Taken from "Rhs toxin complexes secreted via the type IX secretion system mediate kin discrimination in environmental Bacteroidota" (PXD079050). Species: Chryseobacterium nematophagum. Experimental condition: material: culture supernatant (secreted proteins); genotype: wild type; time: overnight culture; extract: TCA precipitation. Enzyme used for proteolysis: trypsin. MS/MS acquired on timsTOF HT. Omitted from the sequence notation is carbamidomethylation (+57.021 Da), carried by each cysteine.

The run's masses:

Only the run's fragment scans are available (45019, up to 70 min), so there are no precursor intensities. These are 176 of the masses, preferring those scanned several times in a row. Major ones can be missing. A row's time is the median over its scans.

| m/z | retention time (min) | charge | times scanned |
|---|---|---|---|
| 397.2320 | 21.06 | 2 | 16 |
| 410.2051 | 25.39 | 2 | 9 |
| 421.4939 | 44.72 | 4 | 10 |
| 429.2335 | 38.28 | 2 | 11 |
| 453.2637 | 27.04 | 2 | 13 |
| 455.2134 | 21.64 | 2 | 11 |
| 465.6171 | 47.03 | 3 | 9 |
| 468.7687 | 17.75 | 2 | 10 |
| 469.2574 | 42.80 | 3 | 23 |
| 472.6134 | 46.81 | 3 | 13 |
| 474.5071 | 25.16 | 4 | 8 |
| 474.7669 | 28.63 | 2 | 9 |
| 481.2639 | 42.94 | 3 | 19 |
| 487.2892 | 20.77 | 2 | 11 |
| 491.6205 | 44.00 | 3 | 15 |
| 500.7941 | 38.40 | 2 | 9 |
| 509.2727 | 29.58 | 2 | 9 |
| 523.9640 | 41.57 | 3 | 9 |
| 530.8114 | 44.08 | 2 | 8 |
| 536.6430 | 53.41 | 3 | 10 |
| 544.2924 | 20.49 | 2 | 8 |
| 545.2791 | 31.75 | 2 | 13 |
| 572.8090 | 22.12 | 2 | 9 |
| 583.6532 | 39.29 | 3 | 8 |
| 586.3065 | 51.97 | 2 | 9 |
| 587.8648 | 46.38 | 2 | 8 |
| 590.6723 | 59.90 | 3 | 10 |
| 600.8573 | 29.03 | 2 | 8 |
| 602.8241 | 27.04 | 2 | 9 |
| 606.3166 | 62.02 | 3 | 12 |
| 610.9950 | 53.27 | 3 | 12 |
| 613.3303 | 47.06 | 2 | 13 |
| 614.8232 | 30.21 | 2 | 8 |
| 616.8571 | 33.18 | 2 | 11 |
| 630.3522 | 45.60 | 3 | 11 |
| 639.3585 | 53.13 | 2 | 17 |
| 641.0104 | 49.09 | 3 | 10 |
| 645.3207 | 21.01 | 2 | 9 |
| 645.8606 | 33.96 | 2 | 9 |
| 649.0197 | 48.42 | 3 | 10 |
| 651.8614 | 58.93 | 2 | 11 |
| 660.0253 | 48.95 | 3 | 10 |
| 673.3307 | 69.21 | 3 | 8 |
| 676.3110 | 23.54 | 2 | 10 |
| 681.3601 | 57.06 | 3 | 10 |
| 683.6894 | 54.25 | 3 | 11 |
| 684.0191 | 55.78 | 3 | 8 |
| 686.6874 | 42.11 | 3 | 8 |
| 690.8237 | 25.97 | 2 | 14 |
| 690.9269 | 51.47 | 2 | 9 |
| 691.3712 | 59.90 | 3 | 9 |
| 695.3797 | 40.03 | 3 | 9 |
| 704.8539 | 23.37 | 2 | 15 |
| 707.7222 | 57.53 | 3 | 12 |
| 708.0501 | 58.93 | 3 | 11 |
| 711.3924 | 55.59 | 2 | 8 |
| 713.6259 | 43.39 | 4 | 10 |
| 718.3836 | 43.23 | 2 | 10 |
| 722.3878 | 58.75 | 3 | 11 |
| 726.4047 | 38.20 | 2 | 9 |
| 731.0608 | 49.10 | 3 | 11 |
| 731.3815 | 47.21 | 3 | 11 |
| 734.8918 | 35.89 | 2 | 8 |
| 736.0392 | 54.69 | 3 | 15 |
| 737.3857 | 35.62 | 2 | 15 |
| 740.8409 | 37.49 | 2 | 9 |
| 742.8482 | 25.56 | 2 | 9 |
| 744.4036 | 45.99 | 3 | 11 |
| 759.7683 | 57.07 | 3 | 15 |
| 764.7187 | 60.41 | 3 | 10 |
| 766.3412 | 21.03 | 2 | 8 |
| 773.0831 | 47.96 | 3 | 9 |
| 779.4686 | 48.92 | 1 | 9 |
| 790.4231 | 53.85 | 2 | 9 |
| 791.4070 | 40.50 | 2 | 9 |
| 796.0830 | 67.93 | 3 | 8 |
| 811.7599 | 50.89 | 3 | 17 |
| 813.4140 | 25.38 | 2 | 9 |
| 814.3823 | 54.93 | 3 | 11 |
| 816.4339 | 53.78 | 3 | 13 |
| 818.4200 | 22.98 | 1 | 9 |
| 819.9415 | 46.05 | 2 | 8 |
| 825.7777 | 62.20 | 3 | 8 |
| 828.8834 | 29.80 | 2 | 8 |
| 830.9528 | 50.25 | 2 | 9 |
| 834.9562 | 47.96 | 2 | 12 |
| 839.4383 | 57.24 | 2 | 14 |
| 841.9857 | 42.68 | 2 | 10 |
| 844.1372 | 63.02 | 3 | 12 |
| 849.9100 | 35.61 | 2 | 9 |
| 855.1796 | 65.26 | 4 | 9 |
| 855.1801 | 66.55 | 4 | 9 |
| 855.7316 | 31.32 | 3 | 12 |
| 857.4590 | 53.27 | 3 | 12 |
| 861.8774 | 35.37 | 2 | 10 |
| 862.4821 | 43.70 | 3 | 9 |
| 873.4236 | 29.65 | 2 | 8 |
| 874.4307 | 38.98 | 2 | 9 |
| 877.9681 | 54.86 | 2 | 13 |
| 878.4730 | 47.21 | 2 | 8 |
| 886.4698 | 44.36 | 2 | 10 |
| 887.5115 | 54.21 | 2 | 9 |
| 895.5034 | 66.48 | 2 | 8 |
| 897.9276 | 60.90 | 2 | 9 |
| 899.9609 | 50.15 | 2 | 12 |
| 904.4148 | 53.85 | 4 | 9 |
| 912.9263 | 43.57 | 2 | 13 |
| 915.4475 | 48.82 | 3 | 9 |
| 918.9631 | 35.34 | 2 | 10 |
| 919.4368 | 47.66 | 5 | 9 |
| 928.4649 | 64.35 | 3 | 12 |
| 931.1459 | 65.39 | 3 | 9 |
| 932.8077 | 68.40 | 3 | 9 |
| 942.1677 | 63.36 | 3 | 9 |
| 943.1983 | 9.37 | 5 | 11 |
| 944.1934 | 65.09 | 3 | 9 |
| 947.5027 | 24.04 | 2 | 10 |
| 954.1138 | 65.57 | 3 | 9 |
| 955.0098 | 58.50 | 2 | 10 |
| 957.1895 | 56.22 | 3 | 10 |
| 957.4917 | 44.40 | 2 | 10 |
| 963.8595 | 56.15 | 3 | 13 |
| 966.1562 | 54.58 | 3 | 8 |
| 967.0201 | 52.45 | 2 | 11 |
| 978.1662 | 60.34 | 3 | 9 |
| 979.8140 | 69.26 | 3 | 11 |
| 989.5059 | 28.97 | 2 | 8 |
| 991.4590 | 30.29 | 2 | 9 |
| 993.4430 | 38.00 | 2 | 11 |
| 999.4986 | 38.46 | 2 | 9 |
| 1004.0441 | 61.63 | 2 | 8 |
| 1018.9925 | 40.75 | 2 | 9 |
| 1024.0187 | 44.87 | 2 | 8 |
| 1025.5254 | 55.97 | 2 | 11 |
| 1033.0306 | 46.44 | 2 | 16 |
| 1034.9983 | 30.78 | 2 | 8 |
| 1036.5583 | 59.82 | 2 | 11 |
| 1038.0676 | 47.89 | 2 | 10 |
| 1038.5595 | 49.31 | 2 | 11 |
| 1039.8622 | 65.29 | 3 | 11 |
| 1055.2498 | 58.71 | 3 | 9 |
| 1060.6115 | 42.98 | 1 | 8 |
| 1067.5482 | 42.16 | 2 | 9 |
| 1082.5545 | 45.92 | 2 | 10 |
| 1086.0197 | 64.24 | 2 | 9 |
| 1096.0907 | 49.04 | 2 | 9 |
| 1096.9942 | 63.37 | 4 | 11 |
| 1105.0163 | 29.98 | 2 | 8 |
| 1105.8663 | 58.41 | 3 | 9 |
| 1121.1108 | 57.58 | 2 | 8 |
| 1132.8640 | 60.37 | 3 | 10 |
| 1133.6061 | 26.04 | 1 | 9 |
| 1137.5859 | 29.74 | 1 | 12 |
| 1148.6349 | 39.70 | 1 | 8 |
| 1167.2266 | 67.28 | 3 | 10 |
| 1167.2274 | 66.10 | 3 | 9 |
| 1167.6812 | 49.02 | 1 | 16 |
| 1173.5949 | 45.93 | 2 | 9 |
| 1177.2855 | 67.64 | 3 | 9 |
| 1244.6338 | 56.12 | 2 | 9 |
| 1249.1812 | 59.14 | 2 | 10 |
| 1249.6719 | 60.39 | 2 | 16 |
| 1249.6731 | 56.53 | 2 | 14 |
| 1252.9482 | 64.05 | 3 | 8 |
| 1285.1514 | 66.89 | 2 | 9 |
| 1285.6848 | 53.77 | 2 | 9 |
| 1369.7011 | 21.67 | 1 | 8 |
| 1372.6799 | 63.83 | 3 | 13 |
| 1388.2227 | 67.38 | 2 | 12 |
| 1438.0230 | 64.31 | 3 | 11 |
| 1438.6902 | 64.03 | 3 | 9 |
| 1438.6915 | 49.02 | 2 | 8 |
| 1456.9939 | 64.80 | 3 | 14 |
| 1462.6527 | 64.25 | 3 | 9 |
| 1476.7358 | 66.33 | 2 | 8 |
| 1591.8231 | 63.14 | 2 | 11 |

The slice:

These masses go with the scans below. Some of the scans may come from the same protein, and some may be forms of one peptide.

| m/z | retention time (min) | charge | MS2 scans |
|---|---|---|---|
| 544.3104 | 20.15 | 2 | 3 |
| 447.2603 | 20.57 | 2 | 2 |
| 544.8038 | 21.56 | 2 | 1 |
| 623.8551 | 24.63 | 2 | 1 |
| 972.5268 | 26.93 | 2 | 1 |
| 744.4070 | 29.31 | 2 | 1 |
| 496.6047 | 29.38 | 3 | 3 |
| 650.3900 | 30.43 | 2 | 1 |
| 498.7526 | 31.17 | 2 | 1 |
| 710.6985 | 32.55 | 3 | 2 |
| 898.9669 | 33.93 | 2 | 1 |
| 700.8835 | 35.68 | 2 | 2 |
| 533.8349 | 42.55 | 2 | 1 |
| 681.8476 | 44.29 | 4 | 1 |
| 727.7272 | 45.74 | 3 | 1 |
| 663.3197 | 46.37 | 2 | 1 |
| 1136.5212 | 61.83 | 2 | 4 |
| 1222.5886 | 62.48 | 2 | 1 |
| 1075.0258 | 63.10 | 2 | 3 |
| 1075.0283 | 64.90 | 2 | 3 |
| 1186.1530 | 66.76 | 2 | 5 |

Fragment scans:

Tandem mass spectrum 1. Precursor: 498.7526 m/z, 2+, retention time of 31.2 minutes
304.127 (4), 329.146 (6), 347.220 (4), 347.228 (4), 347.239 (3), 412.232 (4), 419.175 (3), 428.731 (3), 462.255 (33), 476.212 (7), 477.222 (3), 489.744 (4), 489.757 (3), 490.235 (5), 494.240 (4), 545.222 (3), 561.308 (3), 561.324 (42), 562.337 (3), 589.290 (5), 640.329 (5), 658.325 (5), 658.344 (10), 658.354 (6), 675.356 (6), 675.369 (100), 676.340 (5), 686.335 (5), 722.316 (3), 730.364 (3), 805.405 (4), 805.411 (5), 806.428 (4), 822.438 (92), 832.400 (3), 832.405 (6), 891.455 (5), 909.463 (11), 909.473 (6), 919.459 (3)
Proposed peptide: SSFNVDLSK, probability 0.99
Source protein: T9SS C-terminal target domain-containing protein (D1632_11970, A0A3M7L6I6)
Peak identities:
304.127 b3-H2O
329.146 int(NVD)
347.228 y3
462.255 y4
476.212 int(FNVD)
489.744 precursor-H2O++
490.235 precursor-NH3++
561.324 y5
658.344 y6-NH3
675.369 y6
805.411 y7-NH3
822.438 y7
891.455 y8-H2O
909.463 y8

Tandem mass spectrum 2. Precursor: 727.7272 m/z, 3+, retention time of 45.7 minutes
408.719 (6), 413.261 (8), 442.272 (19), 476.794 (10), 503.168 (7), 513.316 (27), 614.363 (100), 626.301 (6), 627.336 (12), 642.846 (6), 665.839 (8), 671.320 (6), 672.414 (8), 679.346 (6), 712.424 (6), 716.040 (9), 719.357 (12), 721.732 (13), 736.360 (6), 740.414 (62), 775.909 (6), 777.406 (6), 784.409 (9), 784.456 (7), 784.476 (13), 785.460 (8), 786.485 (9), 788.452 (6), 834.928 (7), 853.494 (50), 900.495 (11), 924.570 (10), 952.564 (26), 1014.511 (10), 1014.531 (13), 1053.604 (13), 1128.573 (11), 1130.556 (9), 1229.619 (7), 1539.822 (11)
Proposed peptide: MERPLILVTNDDGITAPGIR, probability 0.99
Source protein: 5'-nucleotidase SurE (surE, A0A3M7LDH8)
Peak identities:
442.272 y4
476.794 b8++
513.316 y5
614.363 y6
627.336 b5
712.424 a6
719.357 b13-NH3++
721.732 precursor-H2O+++
740.414 b6
775.909 b14-NH3++
784.409 b14++
784.476 y8
834.928 b15++
853.494 b7
924.570 a8
952.564 b8
1014.511 y10
1053.604 b9
1128.573 y11
1229.619 y12

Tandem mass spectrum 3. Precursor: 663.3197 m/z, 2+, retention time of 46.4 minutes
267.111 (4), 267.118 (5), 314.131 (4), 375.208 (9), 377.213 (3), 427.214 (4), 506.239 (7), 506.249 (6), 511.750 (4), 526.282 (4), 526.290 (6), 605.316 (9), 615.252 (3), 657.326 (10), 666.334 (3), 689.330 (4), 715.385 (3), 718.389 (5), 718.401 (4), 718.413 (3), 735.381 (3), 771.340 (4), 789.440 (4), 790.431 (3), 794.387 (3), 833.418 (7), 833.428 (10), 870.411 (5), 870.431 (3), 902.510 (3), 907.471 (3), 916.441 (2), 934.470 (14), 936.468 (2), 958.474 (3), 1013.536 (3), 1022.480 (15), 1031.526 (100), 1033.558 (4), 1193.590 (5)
Proposed peptide: MYPTDLVMPMK, probability 0.99
Source protein: BrxA/BrxB family bacilliredoxin (D1632_01705, A0A3M7LGQ2)
Peak identities:
267.118 a2
375.208 y3
506.249 y4
526.290 int(PTDLV)
605.316 y5
657.326 int(PTDLVM)
718.401 y6
833.428 y7
934.470 y8
1013.536 y9-H2O
1031.526 y9

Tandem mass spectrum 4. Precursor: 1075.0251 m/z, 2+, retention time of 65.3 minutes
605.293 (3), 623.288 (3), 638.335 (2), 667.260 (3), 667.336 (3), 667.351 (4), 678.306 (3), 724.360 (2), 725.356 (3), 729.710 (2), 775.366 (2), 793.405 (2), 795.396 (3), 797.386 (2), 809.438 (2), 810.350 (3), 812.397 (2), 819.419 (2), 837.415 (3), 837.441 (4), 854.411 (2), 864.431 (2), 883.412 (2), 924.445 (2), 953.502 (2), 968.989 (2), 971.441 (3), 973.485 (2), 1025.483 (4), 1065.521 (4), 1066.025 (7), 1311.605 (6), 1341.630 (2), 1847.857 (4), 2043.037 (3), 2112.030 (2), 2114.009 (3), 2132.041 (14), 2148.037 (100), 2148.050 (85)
Proposed peptide: LTSGTYTLSAQTEQGFQSTK at M+1, probability 0.90
Source protein: T9SS C-terminal target domain-containing protein (D1632_11970, A0A3M7L6I6)
Peak identities:
605.293 b6-H2O
667.336 y6
724.360 b7
795.396 y7
809.438 a8
819.419 b8-H2O
837.441 b8
924.445 y8
1025.483 y9
1065.521 precursor-H2O++
1066.025 precursor-NH3++
1311.605 y12
2148.037 precursor

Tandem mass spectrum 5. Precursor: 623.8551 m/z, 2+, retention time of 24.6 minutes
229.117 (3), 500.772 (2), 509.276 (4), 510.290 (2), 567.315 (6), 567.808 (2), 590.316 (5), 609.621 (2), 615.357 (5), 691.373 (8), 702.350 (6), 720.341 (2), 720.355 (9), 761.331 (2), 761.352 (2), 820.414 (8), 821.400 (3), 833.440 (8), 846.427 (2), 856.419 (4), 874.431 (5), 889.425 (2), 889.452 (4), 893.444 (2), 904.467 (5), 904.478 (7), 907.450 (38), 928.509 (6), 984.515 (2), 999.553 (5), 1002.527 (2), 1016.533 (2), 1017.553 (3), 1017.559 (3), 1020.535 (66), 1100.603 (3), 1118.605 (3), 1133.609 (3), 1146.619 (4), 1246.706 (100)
Proposed peptide: LILSETRDATK, probability 0.99
Source protein: T9SS C-terminal target domain-containing protein (D1632_13800, A0A3M7L7E8)
Peak identities:
567.315 y10++
590.316 y5
691.373 y6
820.414 y7
889.425 y8-H2O
907.450 y8
928.509 b8
999.553 b9
1002.527 y9-H2O
1020.535 y9
1100.603 b10
1133.609 y10
1246.706 precursor

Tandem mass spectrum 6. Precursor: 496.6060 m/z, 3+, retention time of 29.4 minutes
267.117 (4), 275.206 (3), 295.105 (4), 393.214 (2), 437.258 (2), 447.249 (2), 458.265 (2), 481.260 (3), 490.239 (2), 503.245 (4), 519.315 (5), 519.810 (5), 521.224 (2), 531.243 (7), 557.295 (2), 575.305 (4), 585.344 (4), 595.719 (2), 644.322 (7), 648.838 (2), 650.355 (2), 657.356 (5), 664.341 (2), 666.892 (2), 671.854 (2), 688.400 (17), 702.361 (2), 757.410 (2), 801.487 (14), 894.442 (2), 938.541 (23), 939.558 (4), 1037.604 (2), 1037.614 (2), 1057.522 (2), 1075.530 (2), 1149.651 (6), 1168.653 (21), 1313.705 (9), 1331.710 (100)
Proposed peptide: GVYMVHIIQGDKK, probability 0.99
Source protein: T9SS C-terminal target domain-containing protein (D1632_13800, A0A3M7L7E8)
Peak identities:
275.206 y2
447.249 y4
481.260 int(MVHI)
519.315 y9++
557.295 y5-H2O
575.305 y5
657.356 y11-H2O++
688.400 y6
801.487 y7
938.541 y8
1037.614 y9
1168.653 y10
1313.705 y11-H2O
1331.710 y11

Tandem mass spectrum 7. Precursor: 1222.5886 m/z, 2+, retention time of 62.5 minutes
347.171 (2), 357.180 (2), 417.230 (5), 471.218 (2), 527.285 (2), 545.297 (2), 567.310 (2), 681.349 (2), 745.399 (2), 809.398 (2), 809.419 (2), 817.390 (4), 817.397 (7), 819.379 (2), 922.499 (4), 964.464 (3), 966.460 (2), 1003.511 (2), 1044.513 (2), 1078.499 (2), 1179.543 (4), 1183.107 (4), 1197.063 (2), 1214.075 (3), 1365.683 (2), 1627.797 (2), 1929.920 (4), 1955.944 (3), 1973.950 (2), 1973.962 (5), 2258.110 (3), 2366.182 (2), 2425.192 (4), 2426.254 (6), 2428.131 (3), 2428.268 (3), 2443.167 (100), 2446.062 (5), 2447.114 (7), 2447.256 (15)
Proposed peptide: DAGLNPIQIDEVTNFPEMLDGR, probability 0.99
Source protein: Bifunctional purine biosynthesis protein PurH (purH, A0A3M7LAK7)
Peak identities:
347.171 y3
357.180 b4
471.218 b5
567.310 int(PIQID)
681.349 b7
809.398 y14-H2O++
809.419 b8
817.390 y7
922.499 b9
964.464 y8
1044.513 y18++
1078.499 y9
1179.543 y10
1214.075 precursor-NH3++
1627.797 b15
1955.944 y17-H2O
1973.962 y17
2258.110 y20

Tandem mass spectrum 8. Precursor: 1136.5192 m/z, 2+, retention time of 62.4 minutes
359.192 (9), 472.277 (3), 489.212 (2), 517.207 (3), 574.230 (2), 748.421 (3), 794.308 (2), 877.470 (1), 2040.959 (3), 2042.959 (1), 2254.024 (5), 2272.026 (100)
Proposed peptide: none found

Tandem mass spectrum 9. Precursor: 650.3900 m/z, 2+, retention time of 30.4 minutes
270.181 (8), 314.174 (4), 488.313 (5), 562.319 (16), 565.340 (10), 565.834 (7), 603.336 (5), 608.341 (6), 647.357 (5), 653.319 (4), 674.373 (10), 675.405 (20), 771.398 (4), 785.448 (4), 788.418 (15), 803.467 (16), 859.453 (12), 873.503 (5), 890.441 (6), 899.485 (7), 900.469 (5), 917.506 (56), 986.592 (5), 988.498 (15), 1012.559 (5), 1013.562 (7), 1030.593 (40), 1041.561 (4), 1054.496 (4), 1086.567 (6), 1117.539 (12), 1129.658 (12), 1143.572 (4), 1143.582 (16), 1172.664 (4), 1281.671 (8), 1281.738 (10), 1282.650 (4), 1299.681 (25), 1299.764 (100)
Proposed peptide: GLVINQLSEAKK, probability 0.99
Source protein: Phosphoenolpyruvate carboxykinase (ATP) (pckA, A0A3M7LHN1)
Peak identities:
270.181 b3
562.319 y5
565.340 y10++
608.341 b6-NH3
675.405 y6
785.448 y7-H2O
803.467 y7
899.485 y8-H2O
900.469 y8-NH3
917.506 y8
1013.562 y9-NH3
1030.593 y9
1129.658 y10
1299.764 precursor

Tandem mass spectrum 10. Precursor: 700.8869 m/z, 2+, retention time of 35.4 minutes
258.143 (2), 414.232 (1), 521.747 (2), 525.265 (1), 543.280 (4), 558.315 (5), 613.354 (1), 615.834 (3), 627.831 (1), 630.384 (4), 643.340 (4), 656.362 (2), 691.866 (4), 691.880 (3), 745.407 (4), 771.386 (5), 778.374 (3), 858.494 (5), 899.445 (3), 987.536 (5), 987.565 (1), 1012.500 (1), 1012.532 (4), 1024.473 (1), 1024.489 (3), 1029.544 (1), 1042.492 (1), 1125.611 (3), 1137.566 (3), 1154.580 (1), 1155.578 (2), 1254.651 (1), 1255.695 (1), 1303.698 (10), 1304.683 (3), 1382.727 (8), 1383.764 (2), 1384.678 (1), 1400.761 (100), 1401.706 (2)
Proposed peptide: LGDKQ(deam)IN(deam)QLIEK, probability 0.99
Source protein: T9SS C-terminal target domain-containing protein (D1632_02295, A0A3M7LDK1)
Peak identities:
258.143 a3
414.232 b4
525.265 b5-H2O
543.280 b5
558.315 y9++
613.354 y5-NH3
615.834 y10++
627.831 b11++
630.384 y5
656.362 b6
691.880 precursor-H2O++
745.407 y6
771.386 b7
858.494 y7
899.445 b8
987.536 y8
1012.532 b9
1125.611 b10
1254.651 b11
1400.761 precursor

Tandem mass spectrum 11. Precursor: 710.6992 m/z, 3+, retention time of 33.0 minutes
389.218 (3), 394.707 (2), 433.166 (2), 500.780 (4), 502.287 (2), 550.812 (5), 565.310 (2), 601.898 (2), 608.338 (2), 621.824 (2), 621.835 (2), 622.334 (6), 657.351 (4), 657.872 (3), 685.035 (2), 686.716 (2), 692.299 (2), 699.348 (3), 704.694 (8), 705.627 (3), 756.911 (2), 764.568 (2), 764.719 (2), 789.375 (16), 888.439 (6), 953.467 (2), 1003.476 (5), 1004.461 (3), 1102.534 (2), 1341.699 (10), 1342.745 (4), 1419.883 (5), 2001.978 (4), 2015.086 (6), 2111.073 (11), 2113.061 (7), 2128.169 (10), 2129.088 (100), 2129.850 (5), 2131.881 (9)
Proposed peptide: no reliable match

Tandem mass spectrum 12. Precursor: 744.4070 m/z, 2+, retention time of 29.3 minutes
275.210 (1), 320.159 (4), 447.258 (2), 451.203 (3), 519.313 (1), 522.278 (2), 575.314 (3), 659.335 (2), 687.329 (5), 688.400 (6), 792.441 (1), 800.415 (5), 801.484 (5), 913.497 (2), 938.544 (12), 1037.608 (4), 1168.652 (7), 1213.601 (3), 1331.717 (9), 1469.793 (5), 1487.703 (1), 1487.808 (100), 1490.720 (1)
Same neutral mass as scan 6, at another charge and at about the same time. Shared peaks include that scan's y5, y6, y7, y8, y9, y9++, y10 and y11.
Proposed peptide: GVYMVHIIQGDKK, probability 0.99
Source protein: T9SS C-terminal target domain-containing protein (D1632_13800, A0A3M7L7E8)
Peak identities:
275.210 y2
320.159 b3
447.258 y4
451.203 b4
519.313 y9++
575.314 y5
659.335 a6
687.329 b6
688.400 y6
800.415 b7
801.484 y7
913.497 b8
938.544 y8
1037.608 y9
1168.652 y10
1213.601 b11
1331.717 y11
1487.808 precursor

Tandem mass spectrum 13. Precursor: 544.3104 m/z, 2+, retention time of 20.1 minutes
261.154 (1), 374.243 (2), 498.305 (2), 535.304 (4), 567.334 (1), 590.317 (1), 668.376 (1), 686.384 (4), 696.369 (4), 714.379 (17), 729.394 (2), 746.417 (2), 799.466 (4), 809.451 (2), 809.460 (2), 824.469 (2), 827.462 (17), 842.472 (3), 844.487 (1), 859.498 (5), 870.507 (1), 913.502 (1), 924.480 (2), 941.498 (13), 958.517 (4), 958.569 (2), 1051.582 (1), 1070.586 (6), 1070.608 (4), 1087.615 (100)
Proposed peptide: EVLRSEINK, probability 0.99
Source protein: T9SS C-terminal target domain-containing protein (D1632_11970, A0A3M7L6I6)
Peak identities:
261.154 y2
374.243 y3
498.305 b4
535.304 precursor-H2O++
590.317 y5
686.384 a6
696.369 b6-H2O
714.379 b6
729.394 y6-NH3
746.417 y6
799.466 a7
809.451 b7-H2O
827.462 b7
842.472 y7-NH3
859.498 y7
924.480 b8-NH3
941.498 b8
958.569 y8
1087.615 precursor

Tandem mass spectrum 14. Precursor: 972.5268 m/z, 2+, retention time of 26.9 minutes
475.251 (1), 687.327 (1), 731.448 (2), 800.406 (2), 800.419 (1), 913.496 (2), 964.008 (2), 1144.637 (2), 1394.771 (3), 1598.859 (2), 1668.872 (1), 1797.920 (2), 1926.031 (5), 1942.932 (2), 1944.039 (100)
Against scan 12, this peptide measures about 456.24 Da heavier. The peaks in common include that scan's b6, b7 and b8. Moved by the same mass: that scan's y2 to 731.448 (y6 here), y6 to 1144.637 (y10 here), y8 to 1394.771 (y12 here).
Proposed peptide: GVYMVHIIQGDKKQAEK, probability 0.90
Source protein: T9SS C-terminal target domain-containing protein (D1632_13800, A0A3M7L7E8)
Peak identities:
475.251 y4
687.327 b6
731.448 y6
800.406 b7
913.496 b8
964.008 precursor-NH3++
1144.637 y10
1394.771 y12
1668.872 b15
1797.920 b16
1944.039 precursor

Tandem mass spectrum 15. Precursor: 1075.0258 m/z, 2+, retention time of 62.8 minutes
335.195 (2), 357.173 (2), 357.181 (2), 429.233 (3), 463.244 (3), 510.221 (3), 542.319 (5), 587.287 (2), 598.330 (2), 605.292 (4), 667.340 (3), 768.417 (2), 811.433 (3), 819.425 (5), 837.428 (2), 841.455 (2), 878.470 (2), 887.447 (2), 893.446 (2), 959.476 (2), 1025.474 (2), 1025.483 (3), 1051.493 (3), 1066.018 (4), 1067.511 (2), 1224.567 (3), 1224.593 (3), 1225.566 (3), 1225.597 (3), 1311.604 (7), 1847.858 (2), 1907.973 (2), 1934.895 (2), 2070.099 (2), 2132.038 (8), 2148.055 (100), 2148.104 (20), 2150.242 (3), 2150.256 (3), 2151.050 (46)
Proposed peptide: LTSGTYTLSAQ(deam)TEQGFQSTK, probability 0.65; LTSGTYTLSAQTEQGFQSTK at M+1, probability 0.20
Source protein: T9SS C-terminal target domain-containing protein (D1632_11970, A0A3M7L6I6)
Peak identities (top candidate):
335.195 y3
463.244 y4
605.292 b6-H2O
667.340 y6
819.425 b8-H2O
837.428 b8
1025.483 y9
1066.018 precursor-H2O++
1225.566 y11
1225.597 b12
1847.858 y17
1934.895 y18

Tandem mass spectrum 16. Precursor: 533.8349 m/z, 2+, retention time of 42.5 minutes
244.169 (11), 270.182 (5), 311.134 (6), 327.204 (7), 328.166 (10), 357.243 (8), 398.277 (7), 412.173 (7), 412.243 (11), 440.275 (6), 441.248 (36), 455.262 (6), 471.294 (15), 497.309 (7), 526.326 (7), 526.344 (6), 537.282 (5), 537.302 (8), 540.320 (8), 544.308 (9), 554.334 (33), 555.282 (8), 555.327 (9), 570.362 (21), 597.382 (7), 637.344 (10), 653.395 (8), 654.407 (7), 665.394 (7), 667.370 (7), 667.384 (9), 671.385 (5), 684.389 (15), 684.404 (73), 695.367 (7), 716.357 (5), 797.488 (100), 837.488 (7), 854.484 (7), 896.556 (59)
Proposed peptide: GIVLNVNIPK, probability 0.99
Source protein: 5'-nucleotidase SurE (surE, A0A3M7LDH8)
Peak identities:
244.169 y2
270.182 b3
327.204 int(VLN)
440.275 y8-NH3++
441.248 int(LNVN)
471.294 y4
497.309 b5
570.362 y5
667.384 y6-NH3
684.404 y6
797.488 y7
896.556 y8

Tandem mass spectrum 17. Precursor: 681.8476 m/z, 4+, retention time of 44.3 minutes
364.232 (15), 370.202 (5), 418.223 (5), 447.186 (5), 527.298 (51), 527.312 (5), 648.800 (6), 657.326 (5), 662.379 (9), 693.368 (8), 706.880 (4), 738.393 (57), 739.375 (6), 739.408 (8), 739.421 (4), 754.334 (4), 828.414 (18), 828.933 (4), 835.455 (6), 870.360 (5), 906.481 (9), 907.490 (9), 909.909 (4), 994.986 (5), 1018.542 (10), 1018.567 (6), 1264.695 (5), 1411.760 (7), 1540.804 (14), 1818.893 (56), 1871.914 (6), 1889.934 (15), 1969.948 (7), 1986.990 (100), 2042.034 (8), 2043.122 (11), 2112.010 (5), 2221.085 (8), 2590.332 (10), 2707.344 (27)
Proposed peptide: HIIYPNPAYDEFFVENIDKSKGK, probability 0.99
Source protein: T9SS C-terminal target domain-containing protein (D1632_13800, A0A3M7L7E8)
Peak identities:
364.232 b3
418.223 b7++
447.186 int(PAYD)
527.298 b4
648.800 b11-NH3++
662.379 y6
738.393 b6
828.414 y14++
835.455 b7
906.481 b8
907.490 b8 M+1
909.909 b15-NH3++
1018.542 y9
1264.695 y11
1411.760 y12
1540.804 y13
1818.893 y15
1871.914 y16-H2O
1889.934 y16
1969.948 y17-NH3
1986.990 y17

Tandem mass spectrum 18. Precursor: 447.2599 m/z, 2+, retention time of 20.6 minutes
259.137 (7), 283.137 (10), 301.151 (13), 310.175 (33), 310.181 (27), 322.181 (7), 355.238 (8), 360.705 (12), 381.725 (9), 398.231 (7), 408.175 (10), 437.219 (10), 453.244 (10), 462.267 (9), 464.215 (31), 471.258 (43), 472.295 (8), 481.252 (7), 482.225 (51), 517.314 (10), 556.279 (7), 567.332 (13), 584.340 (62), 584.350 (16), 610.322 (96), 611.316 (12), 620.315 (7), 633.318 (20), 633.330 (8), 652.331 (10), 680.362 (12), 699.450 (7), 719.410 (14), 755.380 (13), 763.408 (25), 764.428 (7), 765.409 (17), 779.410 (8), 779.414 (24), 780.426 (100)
Proposed peptide: LGIKGDYK, probability 0.98
Source protein: Phosphoenolpyruvate carboxykinase (ATP) (pckA, A0A3M7LHN1)
Peak identities:
301.151 int(KGD)
310.175 y2
408.175 y3-NH3
464.215 y4-H2O
482.225 y4
584.340 b6
610.322 y5
763.408 y7-NH3
780.426 y7

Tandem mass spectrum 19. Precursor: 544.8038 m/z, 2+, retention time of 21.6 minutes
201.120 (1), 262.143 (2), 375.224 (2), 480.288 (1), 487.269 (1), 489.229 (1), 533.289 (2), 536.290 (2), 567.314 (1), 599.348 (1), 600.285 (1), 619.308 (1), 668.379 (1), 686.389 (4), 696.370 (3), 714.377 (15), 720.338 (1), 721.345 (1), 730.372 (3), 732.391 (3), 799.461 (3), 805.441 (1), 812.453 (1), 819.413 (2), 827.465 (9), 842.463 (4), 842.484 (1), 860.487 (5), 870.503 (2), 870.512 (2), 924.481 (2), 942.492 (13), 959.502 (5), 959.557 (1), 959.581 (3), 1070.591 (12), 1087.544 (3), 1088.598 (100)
Relative to scan 13, this peptide measures about 0.99 Da heavier. Recurring here: scan 13's b6 and b7. Shifted by that mass: scan 13's b8 to 942.492, y2 to 262.143, y3 to 375.224, y7 to 860.487, y8 to 959.557.
Proposed peptide: EVLRSEIN(deam)K, probability 0.99
Source protein: T9SS C-terminal target domain-containing protein (D1632_11970, A0A3M7L6I6)
Peak identities:
201.120 a2
262.143 y2
375.224 y3
480.288 y8++
536.290 precursor-NH3++
686.389 a6
696.370 b6-H2O
714.377 b6
730.372 y6-NH3
827.465 b7
842.463 y7-H2O
860.487 y7
924.481 b8-H2O
942.492 b8
959.557 y8
1088.598 precursor

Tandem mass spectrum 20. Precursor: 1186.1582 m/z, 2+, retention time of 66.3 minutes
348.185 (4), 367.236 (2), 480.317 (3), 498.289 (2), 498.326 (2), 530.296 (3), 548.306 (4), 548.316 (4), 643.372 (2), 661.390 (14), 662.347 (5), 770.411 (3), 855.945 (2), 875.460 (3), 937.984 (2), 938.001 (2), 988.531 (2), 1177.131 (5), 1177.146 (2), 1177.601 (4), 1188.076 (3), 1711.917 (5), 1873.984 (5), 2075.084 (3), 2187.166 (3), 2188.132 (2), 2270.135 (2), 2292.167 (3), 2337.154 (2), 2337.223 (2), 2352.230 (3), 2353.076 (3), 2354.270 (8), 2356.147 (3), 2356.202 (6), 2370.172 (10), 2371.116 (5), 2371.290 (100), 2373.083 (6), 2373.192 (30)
Proposed peptide: IAISLYPNPVSDILNVTNVSNK, probability 0.90
Source protein: T9SS C-terminal target domain-containing protein (D1632_17440, A0A3M7L7T5)
Peak identities:
348.185 y3
367.236 b4-H2O
480.317 b5-H2O
498.326 b5
643.372 b6-H2O
661.390 b6
662.347 y6
855.945 y16++
875.460 y8
988.531 y9
1177.146 precursor-H2O++
1873.984 y17
2187.166 y20
2371.290 precursor

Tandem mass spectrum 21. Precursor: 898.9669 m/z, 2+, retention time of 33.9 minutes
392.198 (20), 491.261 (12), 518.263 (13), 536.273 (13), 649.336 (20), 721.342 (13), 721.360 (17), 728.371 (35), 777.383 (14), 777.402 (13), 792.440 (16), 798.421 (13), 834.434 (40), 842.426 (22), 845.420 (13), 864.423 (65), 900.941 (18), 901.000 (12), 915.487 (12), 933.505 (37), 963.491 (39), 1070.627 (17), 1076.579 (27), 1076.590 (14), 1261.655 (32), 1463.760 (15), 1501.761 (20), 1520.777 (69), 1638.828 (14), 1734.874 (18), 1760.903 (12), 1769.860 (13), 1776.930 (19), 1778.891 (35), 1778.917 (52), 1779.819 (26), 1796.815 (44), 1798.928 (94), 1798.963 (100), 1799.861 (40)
Proposed peptide: IYGTTGQLVSQGTVMNK, probability 0.99
Source protein: T9SS C-terminal target domain-containing protein (D1632_17440, A0A3M7L7T5)
Peak identities:
392.198 y3
491.261 y4
518.263 b5-H2O
536.273 b5
649.336 y6
721.360 b7
777.383 y7
834.434 b8
842.426 y16++
864.423 y8
915.487 b9-H2O
933.505 b9
963.491 y9
1076.579 y10
1261.655 y12
1463.760 y14
1520.777 y15

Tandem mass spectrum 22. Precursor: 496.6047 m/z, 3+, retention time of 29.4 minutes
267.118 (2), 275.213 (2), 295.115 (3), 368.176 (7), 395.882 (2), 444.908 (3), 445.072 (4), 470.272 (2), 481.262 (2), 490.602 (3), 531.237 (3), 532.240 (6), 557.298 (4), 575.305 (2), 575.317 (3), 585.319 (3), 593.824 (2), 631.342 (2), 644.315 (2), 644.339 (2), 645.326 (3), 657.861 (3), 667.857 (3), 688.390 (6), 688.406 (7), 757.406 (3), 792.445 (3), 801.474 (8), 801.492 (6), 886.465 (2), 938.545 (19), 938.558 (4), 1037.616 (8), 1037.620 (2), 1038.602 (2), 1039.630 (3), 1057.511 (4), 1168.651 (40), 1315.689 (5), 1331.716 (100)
Same precursor as scan 6 and at about the same time. Recurring here: scan 6's y2, y5, y6, y7, y8, y9, y10 and y11.
Proposed peptide: GVYMVHIIQGDKK, probability 0.99
Source protein: T9SS C-terminal target domain-containing protein (D1632_13800, A0A3M7L7E8)
Peak identities:
267.118 int(YM-CO)
275.213 y2
295.115 int(YM)
368.176 int(MVH)
481.262 int(MVHI)
490.602 precursor-H2O+++
531.237 int(YMVH)
557.298 y5-H2O
575.317 y5
688.406 y6
801.492 y7
938.545 y8
1037.616 y9
1168.651 y10
1331.716 y11

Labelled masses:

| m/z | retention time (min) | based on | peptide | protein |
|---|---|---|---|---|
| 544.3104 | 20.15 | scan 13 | EVLRSEINK | T9SS C-terminal target domain-containing protein (A0A3M7L6I6) |
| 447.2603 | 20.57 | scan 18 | LGIKGDYK | pckA |
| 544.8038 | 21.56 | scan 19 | EVLRSEIN(deam)K | T9SS C-terminal target domain-containing protein (A0A3M7L6I6) |
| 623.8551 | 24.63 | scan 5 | LILSETRDATK | T9SS C-terminal target domain-containing protein (A0A3M7L7E8) |
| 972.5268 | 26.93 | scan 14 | GVYMVHIIQGDKKQAEK | T9SS C-terminal target domain-containing protein (A0A3M7L7E8) |
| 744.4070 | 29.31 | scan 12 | GVYMVHIIQGDKK | T9SS C-terminal target domain-containing protein (A0A3M7L7E8) |
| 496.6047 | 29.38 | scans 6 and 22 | GVYMVHIIQGDKK | T9SS C-terminal target domain-containing protein (A0A3M7L7E8) |
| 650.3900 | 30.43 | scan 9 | GLVINQLSEAKK | pckA |
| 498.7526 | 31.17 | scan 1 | SSFNVDLSK | T9SS C-terminal target domain-containing protein (A0A3M7L6I6) |
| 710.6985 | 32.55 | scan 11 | unknown | - |
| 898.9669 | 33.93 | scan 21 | IYGTTGQLVSQGTVMNK | T9SS C-terminal target domain-containing protein (A0A3M7L7T5) |
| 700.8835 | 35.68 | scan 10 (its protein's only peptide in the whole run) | LGDKQ(deam)IN(deam)QLIEK | T9SS C-terminal target domain-containing protein (A0A3M7LDK1) (rests on one peptide) |
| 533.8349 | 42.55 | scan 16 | GIVLNVNIPK | surE |
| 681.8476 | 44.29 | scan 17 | HIIYPNPAYDEFFVENIDKSKGK | T9SS C-terminal target domain-containing protein (A0A3M7L7E8) |
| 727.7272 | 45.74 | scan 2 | MERPLILVTNDDGITAPGIR | surE |
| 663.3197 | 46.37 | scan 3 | MYPTDLVMPMK | BrxA/BrxB family bacilliredoxin (A0A3M7LGQ2) |
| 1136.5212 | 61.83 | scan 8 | unknown | - |
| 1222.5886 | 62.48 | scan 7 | DAGLNPIQIDEVTNFPEMLDGR | purH |
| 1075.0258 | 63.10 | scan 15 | LTSGTYTLSAQ(deam)TEQGFQSTK (uncertain) | T9SS C-terminal target domain-containing protein (A0A3M7L6I6) |
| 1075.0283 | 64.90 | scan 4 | LTSGTYTLSAQTEQGFQSTK at M+1 | T9SS C-terminal target domain-containing protein (A0A3M7L6I6) |
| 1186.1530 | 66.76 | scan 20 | IAISLYPNPVSDILNVTNVSNK | T9SS C-terminal target domain-containing protein (A0A3M7L7T5) |

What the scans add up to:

- Scans 1, 4, 13, 15 and 19: 3 peptides of T9SS C-terminal target domain-containing protein (D1632_11970, A0A3M7L6I6). These scans cover residues 400-437 of its 441 residues.
- Scans 2 and 16: 2 peptides of 5'-nucleotidase SurE (surE, A0A3M7LDH8). These scans cover residues 1-20 and 162-171 of its 256 residues.
- Scans 5, 6, 12, 14, 17 and 22: 4 peptides of T9SS C-terminal target domain-containing protein (D1632_13800, A0A3M7L7E8). These scans cover residues 357-379, 391-401 and 412-428 of its 432 residues.
- Scans 9 and 18: 2 peptides of Phosphoenolpyruvate carboxykinase (ATP) (pckA, A0A3M7LHN1). These scans cover residues 13-20 and 100-111 of its 539 residues.
- Scans 20 and 21: 2 peptides of T9SS C-terminal target domain-containing protein (D1632_17440, A0A3M7L7T5). These scans cover residues 890-911 and 916-932 of its 963 residues.